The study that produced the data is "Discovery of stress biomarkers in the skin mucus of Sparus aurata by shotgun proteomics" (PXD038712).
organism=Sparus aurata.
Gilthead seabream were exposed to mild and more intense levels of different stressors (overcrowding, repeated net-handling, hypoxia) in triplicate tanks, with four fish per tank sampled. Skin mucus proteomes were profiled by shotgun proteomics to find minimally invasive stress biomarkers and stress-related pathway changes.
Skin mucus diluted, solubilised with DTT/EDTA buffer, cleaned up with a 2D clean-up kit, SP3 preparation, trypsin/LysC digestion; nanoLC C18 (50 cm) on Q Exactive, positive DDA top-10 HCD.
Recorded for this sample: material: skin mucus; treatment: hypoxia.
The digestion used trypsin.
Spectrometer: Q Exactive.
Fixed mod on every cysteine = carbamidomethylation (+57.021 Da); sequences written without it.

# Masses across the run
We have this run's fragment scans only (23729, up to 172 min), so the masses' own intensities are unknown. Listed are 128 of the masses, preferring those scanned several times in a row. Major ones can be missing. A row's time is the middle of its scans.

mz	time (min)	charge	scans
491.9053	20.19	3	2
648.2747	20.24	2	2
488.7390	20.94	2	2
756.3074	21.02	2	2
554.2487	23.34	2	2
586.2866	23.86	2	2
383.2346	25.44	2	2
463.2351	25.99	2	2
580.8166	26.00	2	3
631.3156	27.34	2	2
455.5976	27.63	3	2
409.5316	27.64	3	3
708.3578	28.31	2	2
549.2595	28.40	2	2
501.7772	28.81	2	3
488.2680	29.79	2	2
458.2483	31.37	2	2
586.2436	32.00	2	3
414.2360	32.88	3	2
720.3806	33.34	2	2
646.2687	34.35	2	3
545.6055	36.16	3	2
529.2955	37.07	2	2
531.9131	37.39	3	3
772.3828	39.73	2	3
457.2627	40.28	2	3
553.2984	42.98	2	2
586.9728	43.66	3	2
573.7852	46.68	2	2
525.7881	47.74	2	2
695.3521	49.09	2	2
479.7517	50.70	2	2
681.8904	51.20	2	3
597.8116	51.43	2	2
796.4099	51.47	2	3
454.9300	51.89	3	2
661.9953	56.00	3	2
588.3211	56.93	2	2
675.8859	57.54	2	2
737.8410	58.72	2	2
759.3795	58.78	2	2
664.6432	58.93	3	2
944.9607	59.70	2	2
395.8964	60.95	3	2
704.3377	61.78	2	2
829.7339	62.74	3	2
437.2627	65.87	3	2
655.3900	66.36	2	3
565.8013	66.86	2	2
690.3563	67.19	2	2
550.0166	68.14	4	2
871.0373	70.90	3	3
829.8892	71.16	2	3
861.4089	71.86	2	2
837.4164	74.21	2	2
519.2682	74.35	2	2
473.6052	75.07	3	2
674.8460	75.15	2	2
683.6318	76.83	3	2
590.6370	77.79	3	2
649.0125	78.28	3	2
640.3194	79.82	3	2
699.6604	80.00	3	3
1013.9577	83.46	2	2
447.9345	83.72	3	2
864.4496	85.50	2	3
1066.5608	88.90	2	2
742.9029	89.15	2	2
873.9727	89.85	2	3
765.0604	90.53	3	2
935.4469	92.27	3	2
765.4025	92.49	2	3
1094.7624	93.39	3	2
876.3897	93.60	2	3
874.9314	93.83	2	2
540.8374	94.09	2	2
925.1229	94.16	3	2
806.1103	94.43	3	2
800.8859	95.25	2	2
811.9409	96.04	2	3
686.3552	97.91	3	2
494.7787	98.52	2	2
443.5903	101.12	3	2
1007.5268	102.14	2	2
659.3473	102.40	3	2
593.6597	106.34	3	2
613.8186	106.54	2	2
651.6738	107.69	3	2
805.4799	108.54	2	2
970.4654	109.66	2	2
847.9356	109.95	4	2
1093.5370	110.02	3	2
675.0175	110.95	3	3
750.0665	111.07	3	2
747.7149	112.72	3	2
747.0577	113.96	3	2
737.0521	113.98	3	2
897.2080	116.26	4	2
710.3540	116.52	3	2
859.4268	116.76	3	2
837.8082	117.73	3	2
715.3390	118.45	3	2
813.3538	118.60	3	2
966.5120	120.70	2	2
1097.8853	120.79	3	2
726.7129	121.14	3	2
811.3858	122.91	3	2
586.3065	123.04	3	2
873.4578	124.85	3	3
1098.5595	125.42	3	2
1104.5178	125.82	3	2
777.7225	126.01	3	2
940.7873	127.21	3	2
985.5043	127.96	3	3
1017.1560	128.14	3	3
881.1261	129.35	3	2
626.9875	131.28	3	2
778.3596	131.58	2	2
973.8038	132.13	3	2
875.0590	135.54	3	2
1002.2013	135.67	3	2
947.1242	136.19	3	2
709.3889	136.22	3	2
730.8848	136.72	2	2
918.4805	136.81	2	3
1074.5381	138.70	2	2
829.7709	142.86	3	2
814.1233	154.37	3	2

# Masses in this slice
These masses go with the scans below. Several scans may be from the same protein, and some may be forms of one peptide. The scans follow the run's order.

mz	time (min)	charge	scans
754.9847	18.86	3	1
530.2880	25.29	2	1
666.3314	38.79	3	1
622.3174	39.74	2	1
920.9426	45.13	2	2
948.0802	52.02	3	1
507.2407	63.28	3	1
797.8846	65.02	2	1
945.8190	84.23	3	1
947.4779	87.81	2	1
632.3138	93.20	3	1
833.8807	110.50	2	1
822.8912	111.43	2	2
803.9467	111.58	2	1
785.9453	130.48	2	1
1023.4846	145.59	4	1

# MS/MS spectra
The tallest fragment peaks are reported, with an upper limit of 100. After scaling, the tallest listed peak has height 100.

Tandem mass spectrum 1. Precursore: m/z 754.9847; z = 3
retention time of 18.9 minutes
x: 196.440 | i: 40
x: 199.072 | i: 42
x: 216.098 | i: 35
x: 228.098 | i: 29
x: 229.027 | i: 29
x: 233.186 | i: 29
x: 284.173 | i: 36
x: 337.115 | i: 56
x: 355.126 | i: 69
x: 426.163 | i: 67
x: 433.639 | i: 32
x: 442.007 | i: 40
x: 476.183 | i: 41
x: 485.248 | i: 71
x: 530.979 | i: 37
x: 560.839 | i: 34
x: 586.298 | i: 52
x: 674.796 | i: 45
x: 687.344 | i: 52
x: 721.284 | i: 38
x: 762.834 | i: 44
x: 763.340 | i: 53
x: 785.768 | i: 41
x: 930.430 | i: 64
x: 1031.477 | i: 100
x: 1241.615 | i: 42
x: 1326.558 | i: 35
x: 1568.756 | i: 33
Call: QSSSAYDTGSTM[Oxidation]TDQTTSNHK (0.90)
Ions assigned:
284.173 → y2 +HK
485.248 → y4 +SN
586.298 → y5 +T
687.344 → y6 +T
930.430 → y8 +DQ
1031.477 → y9 +T
762.834 → y14^2
216.098 → b2 +QS
674.796 → y12-H2O^2
199.072 → b2-NH3
721.284 → b7-H2O
763.340 → y14^2 isotope

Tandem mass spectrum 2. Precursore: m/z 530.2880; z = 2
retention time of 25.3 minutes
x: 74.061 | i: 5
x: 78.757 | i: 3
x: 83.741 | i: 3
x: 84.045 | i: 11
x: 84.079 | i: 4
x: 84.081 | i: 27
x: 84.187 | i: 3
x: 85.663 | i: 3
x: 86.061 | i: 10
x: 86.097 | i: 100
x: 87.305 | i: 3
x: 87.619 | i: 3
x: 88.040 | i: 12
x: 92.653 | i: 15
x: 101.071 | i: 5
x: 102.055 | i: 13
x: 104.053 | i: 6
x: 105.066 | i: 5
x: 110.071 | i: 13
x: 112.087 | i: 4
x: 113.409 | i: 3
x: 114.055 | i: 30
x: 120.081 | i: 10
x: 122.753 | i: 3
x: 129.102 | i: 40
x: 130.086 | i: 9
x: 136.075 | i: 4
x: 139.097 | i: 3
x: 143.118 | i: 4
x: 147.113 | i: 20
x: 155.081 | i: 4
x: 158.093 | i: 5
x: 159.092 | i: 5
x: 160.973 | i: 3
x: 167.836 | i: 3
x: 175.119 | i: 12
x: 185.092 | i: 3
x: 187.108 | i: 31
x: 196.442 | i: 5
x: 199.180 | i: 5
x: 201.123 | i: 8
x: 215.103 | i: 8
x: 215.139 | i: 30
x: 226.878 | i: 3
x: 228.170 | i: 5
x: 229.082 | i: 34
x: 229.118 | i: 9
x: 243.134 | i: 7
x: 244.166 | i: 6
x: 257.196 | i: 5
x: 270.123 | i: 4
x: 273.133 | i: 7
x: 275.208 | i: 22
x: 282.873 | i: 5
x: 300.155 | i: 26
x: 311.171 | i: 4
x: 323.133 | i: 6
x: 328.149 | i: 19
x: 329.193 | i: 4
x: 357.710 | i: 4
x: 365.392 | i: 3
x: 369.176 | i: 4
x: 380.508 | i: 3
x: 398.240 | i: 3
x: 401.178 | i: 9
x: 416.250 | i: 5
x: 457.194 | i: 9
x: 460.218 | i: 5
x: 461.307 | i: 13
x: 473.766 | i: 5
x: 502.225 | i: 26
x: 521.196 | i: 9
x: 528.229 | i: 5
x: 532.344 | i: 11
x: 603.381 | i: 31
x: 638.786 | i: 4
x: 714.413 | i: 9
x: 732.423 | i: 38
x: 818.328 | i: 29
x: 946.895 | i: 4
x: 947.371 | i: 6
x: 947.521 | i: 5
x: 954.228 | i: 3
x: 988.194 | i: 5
Call: [Acetyl]-ADVEAASVKK (0.99)
Ions assigned:
147.113 → y1 +K
275.208 → y2 +K
461.307 → y4 +SV
532.344 → y5 +A
603.381 → y6 +A
732.423 → y7 +E
416.250 → y8^2 +V
473.766 → y9^2 +D
114.055 → b1 +[Acetyl]-A
229.082 → b2 +D
328.149 → b3 +V
457.194 → b4 +E
528.229 → b5 +A
129.102 → y1-H2O
130.086 → y1-NH3
257.196 → y2-H2O
714.413 → y7-H2O
357.710 → y7-H2O^2
86.061 → a1
300.155 → a3
84.045 → imm E-H2O
84.081 → imm K-NH3
88.040 → imm D
102.055 → imm E

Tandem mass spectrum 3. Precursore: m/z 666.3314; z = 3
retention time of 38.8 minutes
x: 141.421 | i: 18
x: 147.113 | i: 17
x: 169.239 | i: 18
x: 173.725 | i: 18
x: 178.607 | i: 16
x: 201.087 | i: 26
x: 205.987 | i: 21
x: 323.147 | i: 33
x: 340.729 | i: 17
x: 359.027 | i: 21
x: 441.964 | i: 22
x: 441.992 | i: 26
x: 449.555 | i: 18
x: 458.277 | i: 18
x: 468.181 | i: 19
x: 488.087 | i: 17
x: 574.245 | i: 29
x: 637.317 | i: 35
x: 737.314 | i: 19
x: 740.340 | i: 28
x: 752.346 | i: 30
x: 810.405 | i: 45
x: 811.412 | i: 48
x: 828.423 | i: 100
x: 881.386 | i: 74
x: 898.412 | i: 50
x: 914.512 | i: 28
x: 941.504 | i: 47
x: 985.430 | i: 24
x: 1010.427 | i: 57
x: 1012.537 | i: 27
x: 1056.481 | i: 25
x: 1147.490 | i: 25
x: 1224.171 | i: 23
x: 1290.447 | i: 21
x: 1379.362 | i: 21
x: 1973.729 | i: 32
Call: RLLDGEGSLASGTGSSTSSSK (0.90)
Ions assigned:
147.113 → y1 +K
740.340 → y8
898.412 → y10 +GT
1056.481 → y12 +AS
828.423 → b8
941.504 → b9 +L
1012.537 → b10 +A
881.386 → y10-NH3
810.405 → b8-H2O
Looks chimeric with: ANHEEDLMSMR, charge 2, m/z 666.79; its peaks: b3 323.147, y5 637.317, y6 752.346, y8 1010.427, y9 1147.490

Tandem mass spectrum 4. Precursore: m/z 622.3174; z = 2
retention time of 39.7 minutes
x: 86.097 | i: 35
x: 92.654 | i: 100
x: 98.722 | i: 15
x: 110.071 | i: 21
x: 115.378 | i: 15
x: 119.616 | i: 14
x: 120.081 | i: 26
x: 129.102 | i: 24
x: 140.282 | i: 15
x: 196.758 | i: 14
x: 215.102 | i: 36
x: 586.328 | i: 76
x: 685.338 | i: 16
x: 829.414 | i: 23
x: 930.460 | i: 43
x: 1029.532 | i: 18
Call: VDVTDQPGLSGR (0.90)
Ions assigned:
586.328 → y6
829.414 → y8 +DQ
930.460 → y9 +T
1029.532 → y10 +V
215.102 → b2 +VD
86.097 → imm L/I

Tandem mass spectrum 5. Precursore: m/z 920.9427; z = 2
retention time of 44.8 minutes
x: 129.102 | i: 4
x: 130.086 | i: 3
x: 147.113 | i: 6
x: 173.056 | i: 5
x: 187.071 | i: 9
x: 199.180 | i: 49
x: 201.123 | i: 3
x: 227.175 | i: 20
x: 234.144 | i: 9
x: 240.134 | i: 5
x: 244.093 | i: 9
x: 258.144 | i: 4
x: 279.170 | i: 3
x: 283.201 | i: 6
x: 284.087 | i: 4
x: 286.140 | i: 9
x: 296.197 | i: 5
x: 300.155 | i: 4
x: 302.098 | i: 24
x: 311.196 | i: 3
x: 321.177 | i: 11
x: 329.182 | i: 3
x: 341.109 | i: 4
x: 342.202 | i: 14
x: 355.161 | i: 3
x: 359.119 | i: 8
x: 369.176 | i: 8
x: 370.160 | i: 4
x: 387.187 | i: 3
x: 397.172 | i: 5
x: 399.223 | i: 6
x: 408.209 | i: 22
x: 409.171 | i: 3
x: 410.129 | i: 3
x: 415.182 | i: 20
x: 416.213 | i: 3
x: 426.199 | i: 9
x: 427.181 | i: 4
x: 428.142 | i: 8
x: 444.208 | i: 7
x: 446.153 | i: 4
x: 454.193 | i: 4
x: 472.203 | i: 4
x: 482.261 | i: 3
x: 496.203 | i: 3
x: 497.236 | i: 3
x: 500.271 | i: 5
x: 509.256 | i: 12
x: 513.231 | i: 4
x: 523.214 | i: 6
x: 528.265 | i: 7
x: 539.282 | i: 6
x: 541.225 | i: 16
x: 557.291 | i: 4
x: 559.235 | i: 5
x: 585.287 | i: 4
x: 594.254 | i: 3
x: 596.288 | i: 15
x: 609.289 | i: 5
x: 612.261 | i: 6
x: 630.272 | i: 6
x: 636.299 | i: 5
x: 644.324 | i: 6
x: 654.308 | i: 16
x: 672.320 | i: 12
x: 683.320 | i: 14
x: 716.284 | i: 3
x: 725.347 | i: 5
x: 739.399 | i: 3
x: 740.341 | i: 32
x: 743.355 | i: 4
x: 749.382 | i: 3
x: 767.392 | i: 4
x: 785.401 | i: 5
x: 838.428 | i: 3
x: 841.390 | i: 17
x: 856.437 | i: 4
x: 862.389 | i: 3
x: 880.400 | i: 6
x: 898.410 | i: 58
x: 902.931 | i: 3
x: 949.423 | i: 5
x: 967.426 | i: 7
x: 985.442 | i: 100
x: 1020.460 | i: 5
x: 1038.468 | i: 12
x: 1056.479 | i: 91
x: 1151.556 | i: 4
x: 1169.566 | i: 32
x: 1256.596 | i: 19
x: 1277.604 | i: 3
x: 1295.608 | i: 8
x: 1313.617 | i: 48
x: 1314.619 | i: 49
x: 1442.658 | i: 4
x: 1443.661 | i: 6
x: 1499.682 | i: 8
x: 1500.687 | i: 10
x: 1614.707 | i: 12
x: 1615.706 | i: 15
Against scan 3, this peptide measures about 156.10 Da lighter. Shared peaks include scan 3's y1, y8, y10 and y12. Moved by the same mass: scan 3's b8 to 672.320 (b7 here), b9 to 785.401 (b8 here), b10 to 856.437 (b9 here).
Call: LLDGEGSLASGTGSSTSSSK (0.99)
Ions assigned:
147.113 → y1 +K
234.144 → y2 +S
321.177 → y3 +S
408.209 → y4 +S
509.256 → y5 +T
596.288 → y6 +S
683.320 → y7 +S
740.341 → y8 +G
841.390 → y9 +T
898.410 → y10 +G
985.442 → y11 +S
1056.479 → y12 +A
1169.566 → y13 +L
1256.596 → y14 +S
1313.617 → y15 +G
1442.658 → y16 +E
1499.682 → y17 +G
1614.707 → y18 +D
227.175 → b2 +LL
342.202 → b3 +D
399.223 → b4 +G
528.265 → b5 +E
585.287 → b6 +G
672.320 → b7 +S
785.401 → b8 +L
856.437 → b9 +A
129.102 → y1-H2O
130.086 → y1-NH3
880.400 → y10-H2O
967.426 → y11-H2O
1038.468 → y12-H2O
1151.556 → y13-H2O
1295.608 → y15-H2O
654.308 → b7-H2O
767.392 → b8-H2O
838.428 → b9-H2O
1314.619 → b15-H2O
199.180 → a2
500.271 → a5
557.291 → a6
644.324 → a7
173.056 → DG internal
187.071 → GE internal
201.123 → SL internal
240.134 → GSL-H2O internal
244.093 → GEG internal
258.144 → GSL internal
284.087 → DGE-H2O internal
286.140 → LDG internal
302.098 → DGE internal
329.182 → GSLA internal
359.119 → DGEG internal
387.187 → EGSL internal
415.182 → LDGE internal
1443.661 → y16 isotope
1500.687 → y17 isotope
1615.706 → y18 isotope

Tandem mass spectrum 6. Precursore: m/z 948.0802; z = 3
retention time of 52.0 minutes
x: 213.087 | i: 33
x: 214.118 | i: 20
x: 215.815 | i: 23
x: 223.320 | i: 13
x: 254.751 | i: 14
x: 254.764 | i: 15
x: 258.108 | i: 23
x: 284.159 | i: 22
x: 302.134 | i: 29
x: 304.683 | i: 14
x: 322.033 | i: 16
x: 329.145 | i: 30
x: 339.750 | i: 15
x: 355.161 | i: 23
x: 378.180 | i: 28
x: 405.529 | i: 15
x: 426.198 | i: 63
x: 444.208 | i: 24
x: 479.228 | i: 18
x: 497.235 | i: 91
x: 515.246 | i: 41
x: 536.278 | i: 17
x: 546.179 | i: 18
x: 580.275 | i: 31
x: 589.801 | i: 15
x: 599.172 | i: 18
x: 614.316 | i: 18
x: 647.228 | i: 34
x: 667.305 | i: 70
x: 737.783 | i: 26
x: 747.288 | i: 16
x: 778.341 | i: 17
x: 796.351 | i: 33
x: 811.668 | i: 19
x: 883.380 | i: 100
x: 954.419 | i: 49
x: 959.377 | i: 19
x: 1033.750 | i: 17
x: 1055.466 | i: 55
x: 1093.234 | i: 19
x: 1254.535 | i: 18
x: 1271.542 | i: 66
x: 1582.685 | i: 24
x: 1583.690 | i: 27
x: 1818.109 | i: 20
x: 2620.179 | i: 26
Call: SVDAAAVTSDNNDPDVSETASESTTCAK (0.99)
Ions assigned:
378.180 → y3 +CAK
479.228 → y4 +T
580.275 → y5 +T
667.305 → y6 +S
796.351 → y7 +E
883.380 → y8 +S
954.419 → y9 +A
1055.466 → y10 +T
1271.542 → y12 +SE
1582.685 → y15 +PDV
302.134 → b3 +SVD
444.208 → b5 +AA
515.246 → b6 +A
614.316 → b7 +V
778.341 → y7-H2O
355.161 → b4-H2O
426.198 → b5-H2O
497.235 → b6-H2O
213.087 → DP internal
214.118 → AAA internal
258.108 → DAA internal
329.145 → DAAA internal
1583.690 → y15 isotope

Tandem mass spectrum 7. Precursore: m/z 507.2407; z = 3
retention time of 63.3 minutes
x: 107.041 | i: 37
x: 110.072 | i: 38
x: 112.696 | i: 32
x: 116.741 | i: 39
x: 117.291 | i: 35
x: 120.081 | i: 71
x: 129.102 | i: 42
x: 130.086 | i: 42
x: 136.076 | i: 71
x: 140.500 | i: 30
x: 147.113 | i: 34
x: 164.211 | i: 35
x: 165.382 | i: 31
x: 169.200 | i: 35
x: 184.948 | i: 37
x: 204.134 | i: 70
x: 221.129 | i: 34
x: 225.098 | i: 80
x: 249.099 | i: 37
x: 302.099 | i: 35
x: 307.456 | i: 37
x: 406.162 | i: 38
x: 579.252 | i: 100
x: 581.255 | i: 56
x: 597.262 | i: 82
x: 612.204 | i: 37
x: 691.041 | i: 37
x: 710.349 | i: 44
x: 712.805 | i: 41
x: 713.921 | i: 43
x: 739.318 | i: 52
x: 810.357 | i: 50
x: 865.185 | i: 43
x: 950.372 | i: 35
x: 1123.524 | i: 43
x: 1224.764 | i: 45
Call: SHDGSLLASADDFGK (0.99)
Ions assigned:
147.113 → y1 +K
204.134 → y2 +G
581.255 → y5 +DDF
739.318 → y7 +SA
810.357 → y8 +A
225.098 → b2 +SH
597.262 → b6
710.349 → b7 +L
129.102 → y1-H2O
130.086 → y1-NH3
579.252 → b6-H2O
302.099 → ADD internal
110.072 → imm H
120.081 → imm F

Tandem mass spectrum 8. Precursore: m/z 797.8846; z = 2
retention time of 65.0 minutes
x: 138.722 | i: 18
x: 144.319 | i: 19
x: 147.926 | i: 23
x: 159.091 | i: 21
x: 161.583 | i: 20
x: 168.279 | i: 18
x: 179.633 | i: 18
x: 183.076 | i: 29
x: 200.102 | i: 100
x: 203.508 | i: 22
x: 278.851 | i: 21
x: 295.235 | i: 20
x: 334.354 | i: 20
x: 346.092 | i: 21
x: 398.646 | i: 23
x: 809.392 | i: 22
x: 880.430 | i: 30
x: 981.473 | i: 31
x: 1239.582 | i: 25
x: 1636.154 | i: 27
Call: AQIWDTAGQER[Deamidated]YR (0.80); AQIWDTAGQERYR[Deamidated] (0.05)
The doubt is over which residue is modified.
Ions assigned under the best match:
809.392 → y6
880.430 → y7 +A
981.473 → y8 +T
200.102 → b2 +AQ
183.076 → b2-NH3
1239.582 → b11-H2O
159.091 → imm W

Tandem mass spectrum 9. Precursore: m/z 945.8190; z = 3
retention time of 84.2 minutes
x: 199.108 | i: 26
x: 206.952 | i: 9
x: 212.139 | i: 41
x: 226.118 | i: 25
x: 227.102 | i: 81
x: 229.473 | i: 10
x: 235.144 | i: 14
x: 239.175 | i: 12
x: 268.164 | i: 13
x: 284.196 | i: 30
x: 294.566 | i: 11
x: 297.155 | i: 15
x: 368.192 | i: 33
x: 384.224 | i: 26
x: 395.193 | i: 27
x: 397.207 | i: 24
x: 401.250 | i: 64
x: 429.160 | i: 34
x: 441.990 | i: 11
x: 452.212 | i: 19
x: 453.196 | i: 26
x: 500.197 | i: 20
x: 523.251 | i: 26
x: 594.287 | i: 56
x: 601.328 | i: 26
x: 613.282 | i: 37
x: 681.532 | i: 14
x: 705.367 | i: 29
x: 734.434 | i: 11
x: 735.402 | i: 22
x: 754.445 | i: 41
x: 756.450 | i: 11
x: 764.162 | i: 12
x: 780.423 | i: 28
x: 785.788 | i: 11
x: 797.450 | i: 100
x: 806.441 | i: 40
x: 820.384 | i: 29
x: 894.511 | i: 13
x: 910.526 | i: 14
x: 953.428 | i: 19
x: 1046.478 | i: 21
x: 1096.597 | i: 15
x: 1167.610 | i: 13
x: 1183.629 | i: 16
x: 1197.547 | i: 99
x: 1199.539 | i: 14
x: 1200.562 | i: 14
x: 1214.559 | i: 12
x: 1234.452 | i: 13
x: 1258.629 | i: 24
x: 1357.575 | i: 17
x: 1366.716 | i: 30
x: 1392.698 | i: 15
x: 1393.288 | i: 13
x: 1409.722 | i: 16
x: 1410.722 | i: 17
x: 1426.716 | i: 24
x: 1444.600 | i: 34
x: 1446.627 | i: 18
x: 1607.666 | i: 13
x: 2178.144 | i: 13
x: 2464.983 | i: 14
Call: IVPEPQAAPEPEPAPESDALPVAEPR[Deamidated]K (0.40)
Ions assigned:
401.250 → y3 +PR[Deamidated]K
601.328 → y5 +AE
797.450 → y7 +PV
910.526 → y8 +L
1096.597 → y10 +DA
1183.629 → y11 +S
1409.722 → y13 +PE
705.367 → y13^2
735.402 → b7
806.441 → b8 +A
1258.629 → b12
1426.716 → b14 +PA
384.224 → y3-NH3
780.423 → y7-NH3
1392.698 → y13-NH3
268.164 → PVA internal
297.155 → PQA internal
368.192 → PQAA internal
395.193 → APEP internal
397.207 → DALP internal
429.160 → PESD internal
452.212 → PEPQ internal
453.196 → PEPE internal
500.197 → PESDA internal
523.251 → PEPQA internal
594.287 → PEPQAA internal
613.282 → PESDAL internal
1410.722 → y13 isotope

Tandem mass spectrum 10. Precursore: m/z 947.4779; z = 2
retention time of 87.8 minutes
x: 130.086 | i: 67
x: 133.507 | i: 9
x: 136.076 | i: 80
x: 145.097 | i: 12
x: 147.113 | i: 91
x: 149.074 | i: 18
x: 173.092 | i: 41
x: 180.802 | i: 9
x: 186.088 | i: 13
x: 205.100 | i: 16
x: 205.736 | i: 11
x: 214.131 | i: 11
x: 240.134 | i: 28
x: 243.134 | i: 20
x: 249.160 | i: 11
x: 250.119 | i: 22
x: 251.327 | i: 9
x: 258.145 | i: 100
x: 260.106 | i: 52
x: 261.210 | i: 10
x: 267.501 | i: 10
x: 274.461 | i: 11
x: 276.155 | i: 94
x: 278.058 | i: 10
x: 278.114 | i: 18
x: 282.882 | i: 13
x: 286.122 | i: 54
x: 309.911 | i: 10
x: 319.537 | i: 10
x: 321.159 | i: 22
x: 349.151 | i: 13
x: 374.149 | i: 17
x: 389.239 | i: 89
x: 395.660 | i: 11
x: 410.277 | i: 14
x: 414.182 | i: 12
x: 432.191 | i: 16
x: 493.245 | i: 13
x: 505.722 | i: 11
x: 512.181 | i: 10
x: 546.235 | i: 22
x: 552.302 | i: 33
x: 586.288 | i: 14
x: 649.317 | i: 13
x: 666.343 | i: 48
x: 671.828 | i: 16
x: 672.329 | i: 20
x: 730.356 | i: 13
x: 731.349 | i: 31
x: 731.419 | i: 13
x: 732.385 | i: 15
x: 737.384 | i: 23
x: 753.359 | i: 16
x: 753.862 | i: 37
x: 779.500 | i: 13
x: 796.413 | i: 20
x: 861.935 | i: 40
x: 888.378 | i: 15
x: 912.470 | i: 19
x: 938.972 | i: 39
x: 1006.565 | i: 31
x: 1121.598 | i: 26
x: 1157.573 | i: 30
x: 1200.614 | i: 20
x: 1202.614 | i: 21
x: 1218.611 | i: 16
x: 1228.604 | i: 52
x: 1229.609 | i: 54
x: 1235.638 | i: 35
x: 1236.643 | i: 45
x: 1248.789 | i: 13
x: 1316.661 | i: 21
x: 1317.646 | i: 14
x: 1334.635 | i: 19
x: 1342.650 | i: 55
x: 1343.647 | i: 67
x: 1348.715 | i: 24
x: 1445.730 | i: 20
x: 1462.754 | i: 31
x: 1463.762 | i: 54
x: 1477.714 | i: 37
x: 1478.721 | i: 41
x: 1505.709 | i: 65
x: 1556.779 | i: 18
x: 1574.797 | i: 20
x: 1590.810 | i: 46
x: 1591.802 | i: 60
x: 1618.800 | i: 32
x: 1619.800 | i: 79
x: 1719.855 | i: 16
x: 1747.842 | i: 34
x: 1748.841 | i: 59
Call: ATMQNLNDRLANYLEK (0.99)
Ions assigned:
147.113 → y1 +K
276.155 → y2 +E
389.239 → y3 +L
552.302 → y4 +Y
666.343 → y5 +N
737.384 → y6 +A
1006.565 → y8 +RL
1121.598 → y9 +D
1235.638 → y10 +N
1348.715 → y11 +L
1462.754 → y12 +N
1590.810 → y13 +Q
173.092 → b2 +AT
432.191 → b4 +MQ
546.235 → b5 +N
888.378 → b8 +LND
1157.573 → b10 +RL
1228.604 → b11 +A
1342.650 → b12 +N
671.828 → b12^2
1505.709 → b13 +Y
753.359 → b13^2
1618.800 → b14 +L
1747.842 → b15 +E
130.086 → y1-NH3
258.145 → y2-H2O
649.317 → y5-NH3
1218.611 → y10-NH3
1445.730 → y12-NH3
286.122 → b3-H2O
414.182 → b4-H2O
145.097 → a2
1200.614 → a11
1477.714 → a13
1719.855 → a15
938.972 → prec-NH3^2
186.088 → AN internal
243.134 → LE internal
250.119 → NY-CO internal
260.106 → MQ internal
278.114 → NY internal
349.151 → ANY internal
374.149 → MQN internal
136.076 → imm Y
672.329 → b12^2 isotope
1229.609 → b11 isotope
1236.643 → y10 isotope
1343.647 → b12 isotope
1478.721 → a13 isotope
1591.802 → y13 isotope
1748.841 → b15 isotope

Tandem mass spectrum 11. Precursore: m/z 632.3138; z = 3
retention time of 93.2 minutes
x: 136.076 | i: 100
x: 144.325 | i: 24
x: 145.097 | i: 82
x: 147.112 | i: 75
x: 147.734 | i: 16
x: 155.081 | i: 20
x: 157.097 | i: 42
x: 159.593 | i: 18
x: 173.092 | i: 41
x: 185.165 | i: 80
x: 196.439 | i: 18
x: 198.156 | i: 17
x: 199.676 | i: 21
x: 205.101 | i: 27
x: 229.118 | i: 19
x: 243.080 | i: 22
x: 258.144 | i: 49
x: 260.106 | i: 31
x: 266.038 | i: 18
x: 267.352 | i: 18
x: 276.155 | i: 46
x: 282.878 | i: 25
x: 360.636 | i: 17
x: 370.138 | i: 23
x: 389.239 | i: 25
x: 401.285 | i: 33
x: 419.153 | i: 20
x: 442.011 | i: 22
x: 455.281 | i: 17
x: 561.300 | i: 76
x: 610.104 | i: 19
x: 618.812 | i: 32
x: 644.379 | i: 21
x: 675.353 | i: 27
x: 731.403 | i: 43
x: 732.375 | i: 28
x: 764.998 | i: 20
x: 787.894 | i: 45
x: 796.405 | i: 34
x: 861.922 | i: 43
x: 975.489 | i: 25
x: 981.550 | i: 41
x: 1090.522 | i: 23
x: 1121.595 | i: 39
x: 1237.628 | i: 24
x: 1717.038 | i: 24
Against scan 10, the neutral mass is about 0.98 Da heavier. The peaks in common include scan 10's b2, y1, y2, y3 and y9.
Call: ATMQNLN[Deamidated]DRLANYLEK (0.99)
Ions assigned:
147.112 → y1 +K
276.155 → y2 +E
389.239 → y3 +L
1121.595 → y9
561.300 → y9^2
618.812 → y10^2 +N[Deamidated]
675.353 → y11^2 +L
732.375 → y12^2 +N
796.405 → y13^2 +Q
861.922 → y14^2 +M
173.092 → b2 +AT
258.144 → y2-H2O
787.894 → y13-NH3^2
155.081 → b2-H2O
145.097 → a2
229.118 → LN[Deamidated] internal
260.106 → MQ internal
136.076 → imm Y

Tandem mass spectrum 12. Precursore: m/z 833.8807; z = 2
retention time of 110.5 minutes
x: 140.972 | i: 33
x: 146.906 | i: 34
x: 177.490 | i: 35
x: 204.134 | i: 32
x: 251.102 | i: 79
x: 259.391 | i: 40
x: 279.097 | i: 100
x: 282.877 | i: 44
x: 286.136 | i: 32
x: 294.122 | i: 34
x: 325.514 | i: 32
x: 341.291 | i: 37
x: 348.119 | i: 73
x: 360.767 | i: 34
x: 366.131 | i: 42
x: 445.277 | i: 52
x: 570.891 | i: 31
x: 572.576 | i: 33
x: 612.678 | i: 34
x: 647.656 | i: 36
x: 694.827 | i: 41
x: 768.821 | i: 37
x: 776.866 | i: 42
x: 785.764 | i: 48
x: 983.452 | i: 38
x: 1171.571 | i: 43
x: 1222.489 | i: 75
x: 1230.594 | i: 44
Call: DYSAYEATIADLQGK and a sodium ion in place of a proton (+21.982 Da), position not fixed by the fragments (0.40)
Ions assigned:
204.134 → y2 +GK
445.277 → y4 +LQ
1230.594 → y11
279.097 → b2 +DY
366.131 → b3 +S
1222.489 → b11
348.119 → b3-H2O
251.102 → a2

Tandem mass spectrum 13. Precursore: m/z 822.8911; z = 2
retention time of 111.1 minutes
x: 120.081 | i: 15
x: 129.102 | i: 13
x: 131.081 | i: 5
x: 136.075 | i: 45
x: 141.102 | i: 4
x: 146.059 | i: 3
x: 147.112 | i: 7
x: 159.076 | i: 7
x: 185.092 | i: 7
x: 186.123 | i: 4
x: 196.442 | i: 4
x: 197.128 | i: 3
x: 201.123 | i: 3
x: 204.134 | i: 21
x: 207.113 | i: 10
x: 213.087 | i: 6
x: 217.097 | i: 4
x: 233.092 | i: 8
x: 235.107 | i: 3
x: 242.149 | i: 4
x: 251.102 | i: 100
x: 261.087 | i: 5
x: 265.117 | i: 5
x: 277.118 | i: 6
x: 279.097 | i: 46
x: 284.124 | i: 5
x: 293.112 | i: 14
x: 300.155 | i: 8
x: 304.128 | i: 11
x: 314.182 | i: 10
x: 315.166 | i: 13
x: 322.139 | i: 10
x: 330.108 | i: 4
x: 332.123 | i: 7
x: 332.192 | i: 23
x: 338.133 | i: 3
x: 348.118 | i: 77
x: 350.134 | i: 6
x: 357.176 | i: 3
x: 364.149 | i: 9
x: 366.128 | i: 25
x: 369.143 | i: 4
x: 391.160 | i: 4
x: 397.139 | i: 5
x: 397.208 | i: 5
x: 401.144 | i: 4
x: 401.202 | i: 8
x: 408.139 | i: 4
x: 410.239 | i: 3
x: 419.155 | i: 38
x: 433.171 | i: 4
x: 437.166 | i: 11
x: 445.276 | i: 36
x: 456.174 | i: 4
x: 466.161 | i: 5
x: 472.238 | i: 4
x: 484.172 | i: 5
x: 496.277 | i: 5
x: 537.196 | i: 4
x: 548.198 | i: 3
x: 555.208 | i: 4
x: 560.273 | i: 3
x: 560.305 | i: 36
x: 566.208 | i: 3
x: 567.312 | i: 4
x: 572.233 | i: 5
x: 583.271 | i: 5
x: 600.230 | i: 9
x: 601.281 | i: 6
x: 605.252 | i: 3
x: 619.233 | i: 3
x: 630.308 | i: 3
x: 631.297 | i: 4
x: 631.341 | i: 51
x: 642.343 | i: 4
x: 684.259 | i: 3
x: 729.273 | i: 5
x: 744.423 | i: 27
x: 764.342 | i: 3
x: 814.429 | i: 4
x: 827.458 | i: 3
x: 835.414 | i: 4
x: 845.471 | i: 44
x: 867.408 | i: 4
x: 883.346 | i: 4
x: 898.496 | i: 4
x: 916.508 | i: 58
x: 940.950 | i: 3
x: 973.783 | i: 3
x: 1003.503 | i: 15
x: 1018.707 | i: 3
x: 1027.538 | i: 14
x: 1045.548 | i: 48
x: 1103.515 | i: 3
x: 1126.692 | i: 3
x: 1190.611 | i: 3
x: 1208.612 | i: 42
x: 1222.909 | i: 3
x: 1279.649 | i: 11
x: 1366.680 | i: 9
Call: DYSAYEATIADLQGK (0.99)
Ions assigned:
147.112 → y1 +K
204.134 → y2 +G
332.192 → y3 +Q
445.276 → y4 +L
560.305 → y5 +D
631.341 → y6 +A
744.423 → y7 +I
845.471 → y8 +T
916.508 → y9 +A
1045.548 → y10 +E
1208.612 → y11 +Y
1279.649 → y12 +A
1366.680 → y13 +S
279.097 → b2 +DY
366.128 → b3 +S
437.166 → b4 +A
600.230 → b5 +Y
729.273 → b6 +E
129.102 → y1-H2O
186.123 → y2-H2O
314.182 → y3-H2O
315.166 → y3-NH3
827.458 → y8-H2O
898.496 → y9-H2O
1027.538 → y10-H2O
1190.611 → y11-H2O
261.087 → b2-H2O
348.118 → b3-H2O
419.155 → b4-H2O
883.346 → b8-H2O
251.102 → a2
338.133 → a3
572.233 → a5
131.081 → SA-CO internal
159.076 → SA internal
207.113 → AY-CO internal
235.107 → AY internal
242.149 → LQ internal
265.117 → YE-CO internal
293.112 → YE internal
300.155 → IAD internal
304.128 → YSA-H2O internal
322.139 → YSA internal
357.176 → DLQ internal
364.149 → AYE internal
401.202 → TIAD internal
136.075 → imm Y

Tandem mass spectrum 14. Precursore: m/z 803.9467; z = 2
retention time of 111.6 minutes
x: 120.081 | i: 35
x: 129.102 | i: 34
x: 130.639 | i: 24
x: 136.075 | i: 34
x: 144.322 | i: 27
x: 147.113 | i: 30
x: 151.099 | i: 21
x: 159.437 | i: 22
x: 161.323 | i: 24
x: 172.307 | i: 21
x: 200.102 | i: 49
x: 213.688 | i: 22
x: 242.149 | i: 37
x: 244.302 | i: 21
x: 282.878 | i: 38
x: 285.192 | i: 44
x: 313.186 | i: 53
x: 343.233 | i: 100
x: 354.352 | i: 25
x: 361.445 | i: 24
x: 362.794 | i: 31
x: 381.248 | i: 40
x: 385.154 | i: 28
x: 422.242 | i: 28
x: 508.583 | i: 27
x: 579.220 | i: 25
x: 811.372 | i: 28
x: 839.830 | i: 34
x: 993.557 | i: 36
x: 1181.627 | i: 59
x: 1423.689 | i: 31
Call: AGALLGMSTSYIVPVK (0.90)
Ions assigned:
147.113 → y1 +K
343.233 → y3 +PV
993.557 → y9
1181.627 → y11 +GM
200.102 → b3 +AGA
313.186 → b4 +L
129.102 → y1-H2O
285.192 → a4
242.149 → GAL internal
136.075 → imm Y

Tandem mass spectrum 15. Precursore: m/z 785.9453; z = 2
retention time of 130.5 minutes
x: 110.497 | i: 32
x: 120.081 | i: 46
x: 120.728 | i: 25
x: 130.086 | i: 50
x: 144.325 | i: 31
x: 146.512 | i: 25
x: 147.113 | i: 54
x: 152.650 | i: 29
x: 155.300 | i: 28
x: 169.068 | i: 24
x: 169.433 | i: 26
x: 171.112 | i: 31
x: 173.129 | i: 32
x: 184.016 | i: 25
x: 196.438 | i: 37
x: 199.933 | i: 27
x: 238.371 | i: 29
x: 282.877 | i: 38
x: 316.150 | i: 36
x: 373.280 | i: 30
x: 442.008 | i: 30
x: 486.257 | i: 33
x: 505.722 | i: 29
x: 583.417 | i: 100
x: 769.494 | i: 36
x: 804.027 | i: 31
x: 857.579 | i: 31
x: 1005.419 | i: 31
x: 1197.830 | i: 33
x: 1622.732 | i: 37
Call: VASLDTSQWPLLLK (0.90)
Ions assigned:
147.113 → y1 +K
373.280 → y3 +LL
583.417 → y5 +PL
769.494 → y6 +W
171.112 → b2 +VA
486.257 → b5 +SLD
130.086 → y1-NH3
316.150 → SLD internal

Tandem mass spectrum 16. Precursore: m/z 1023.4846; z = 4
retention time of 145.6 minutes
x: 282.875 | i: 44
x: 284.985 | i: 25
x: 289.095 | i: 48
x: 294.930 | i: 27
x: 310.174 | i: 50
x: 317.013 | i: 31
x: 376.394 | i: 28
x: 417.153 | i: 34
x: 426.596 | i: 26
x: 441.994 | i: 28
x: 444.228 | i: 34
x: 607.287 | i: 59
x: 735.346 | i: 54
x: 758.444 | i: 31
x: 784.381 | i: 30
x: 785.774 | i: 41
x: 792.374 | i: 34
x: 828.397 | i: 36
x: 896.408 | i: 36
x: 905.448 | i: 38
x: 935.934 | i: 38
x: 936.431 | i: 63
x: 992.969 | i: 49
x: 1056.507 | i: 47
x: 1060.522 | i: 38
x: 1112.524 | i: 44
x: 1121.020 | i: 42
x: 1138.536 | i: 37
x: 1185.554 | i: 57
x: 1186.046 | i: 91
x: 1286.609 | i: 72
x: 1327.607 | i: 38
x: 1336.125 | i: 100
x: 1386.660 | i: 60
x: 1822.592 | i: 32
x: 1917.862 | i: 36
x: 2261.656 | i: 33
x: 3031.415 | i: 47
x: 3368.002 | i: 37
Call: YAMQLQGLQCQVTSLEEQLTCLRSDIENQSQEYK (0.90)
Ions assigned:
310.174 → y2 +YK
896.408 → y7
1138.536 → y9 +IE
935.934 → y15^2
1056.507 → y17^2 +QL
1121.020 → y18^2 +E
1185.554 → y19^2 +E
828.397 → y20^3 +L
1336.125 → y22^2 +TS
607.287 → b5
735.346 → b6 +Q
792.374 → b7 +G
905.448 → b8 +L
1112.524 → y18-NH3^2
1327.607 → y22-NH3^2
289.095 → QC internal
417.153 → QCQ internal
444.228 → AMQL internal
936.431 → y15^2 isotope
1186.046 → y19^2 isotope

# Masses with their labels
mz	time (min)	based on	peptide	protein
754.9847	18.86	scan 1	QSSSAYDTGSTM[Oxidation]TDQTTSNHK	fam83hb
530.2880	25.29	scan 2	[Acetyl]-ADVEAASVKK	a variant or close relative of dkc1
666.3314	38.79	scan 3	RLLDGEGSLASGTGSSTSSSK	krt94 (or a close relative)
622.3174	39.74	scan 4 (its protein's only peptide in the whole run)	VDVTDQPGLSGR	TMX1 (rests on one peptide)
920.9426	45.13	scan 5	LLDGEGSLASGTGSSTSSSK	krt94 (or a close relative)
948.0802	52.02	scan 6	SVDAAAVTSDNNDPDVSETASESTTCAK	PPP2R5A
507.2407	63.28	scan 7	SHDGSLLASADDFGK	EML2
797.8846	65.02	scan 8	AQIWDTAGQER[Deamidated]YR (site uncertain)	rab11al
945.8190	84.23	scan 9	IVPEPQAAPEPEPAPESDALPVAEPR[Deamidated]K (only a guess)	rtn4a, if the peptide is right
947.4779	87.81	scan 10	ATMQNLNDRLANYLEK	krt94 (or a close relative)
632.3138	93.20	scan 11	ATMQNLN[Deamidated]DRLANYLEK	krt94 (or a close relative)
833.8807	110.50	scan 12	DYSAYEATIADLQGK + a sodium ion in place of a proton (+21.982 Da) (site open) (only a guess)	krt94 (or a close relative), if the peptide is right
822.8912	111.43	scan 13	DYSAYEATIADLQGK	krt94 (or a close relative)
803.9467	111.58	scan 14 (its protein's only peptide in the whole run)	AGALLGMSTSYIVPVK	ifi44g (rests on one peptide)
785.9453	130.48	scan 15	VASLDTSQWPLLLK	dkc1
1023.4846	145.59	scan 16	YAMQLQGLQCQVTSLEEQLTCLRSDIENQSQEYK	krt94 (or a close relative)

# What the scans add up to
- Scans 2 and 15: 2 peptides of H/ACA ribonucleoprotein complex subunit DKC1 (dkc1, A0A671YGE6) or of its close relatives.
- Scans 3, 5, 10, 11, 13 and 16: 5 peptides of Keratin 15 (krt94, A0A671TYG0). These scans cover residues 116-131, 160-174, 365-398 and 416-436 of its 457 residues. Scan 12 may belong here too.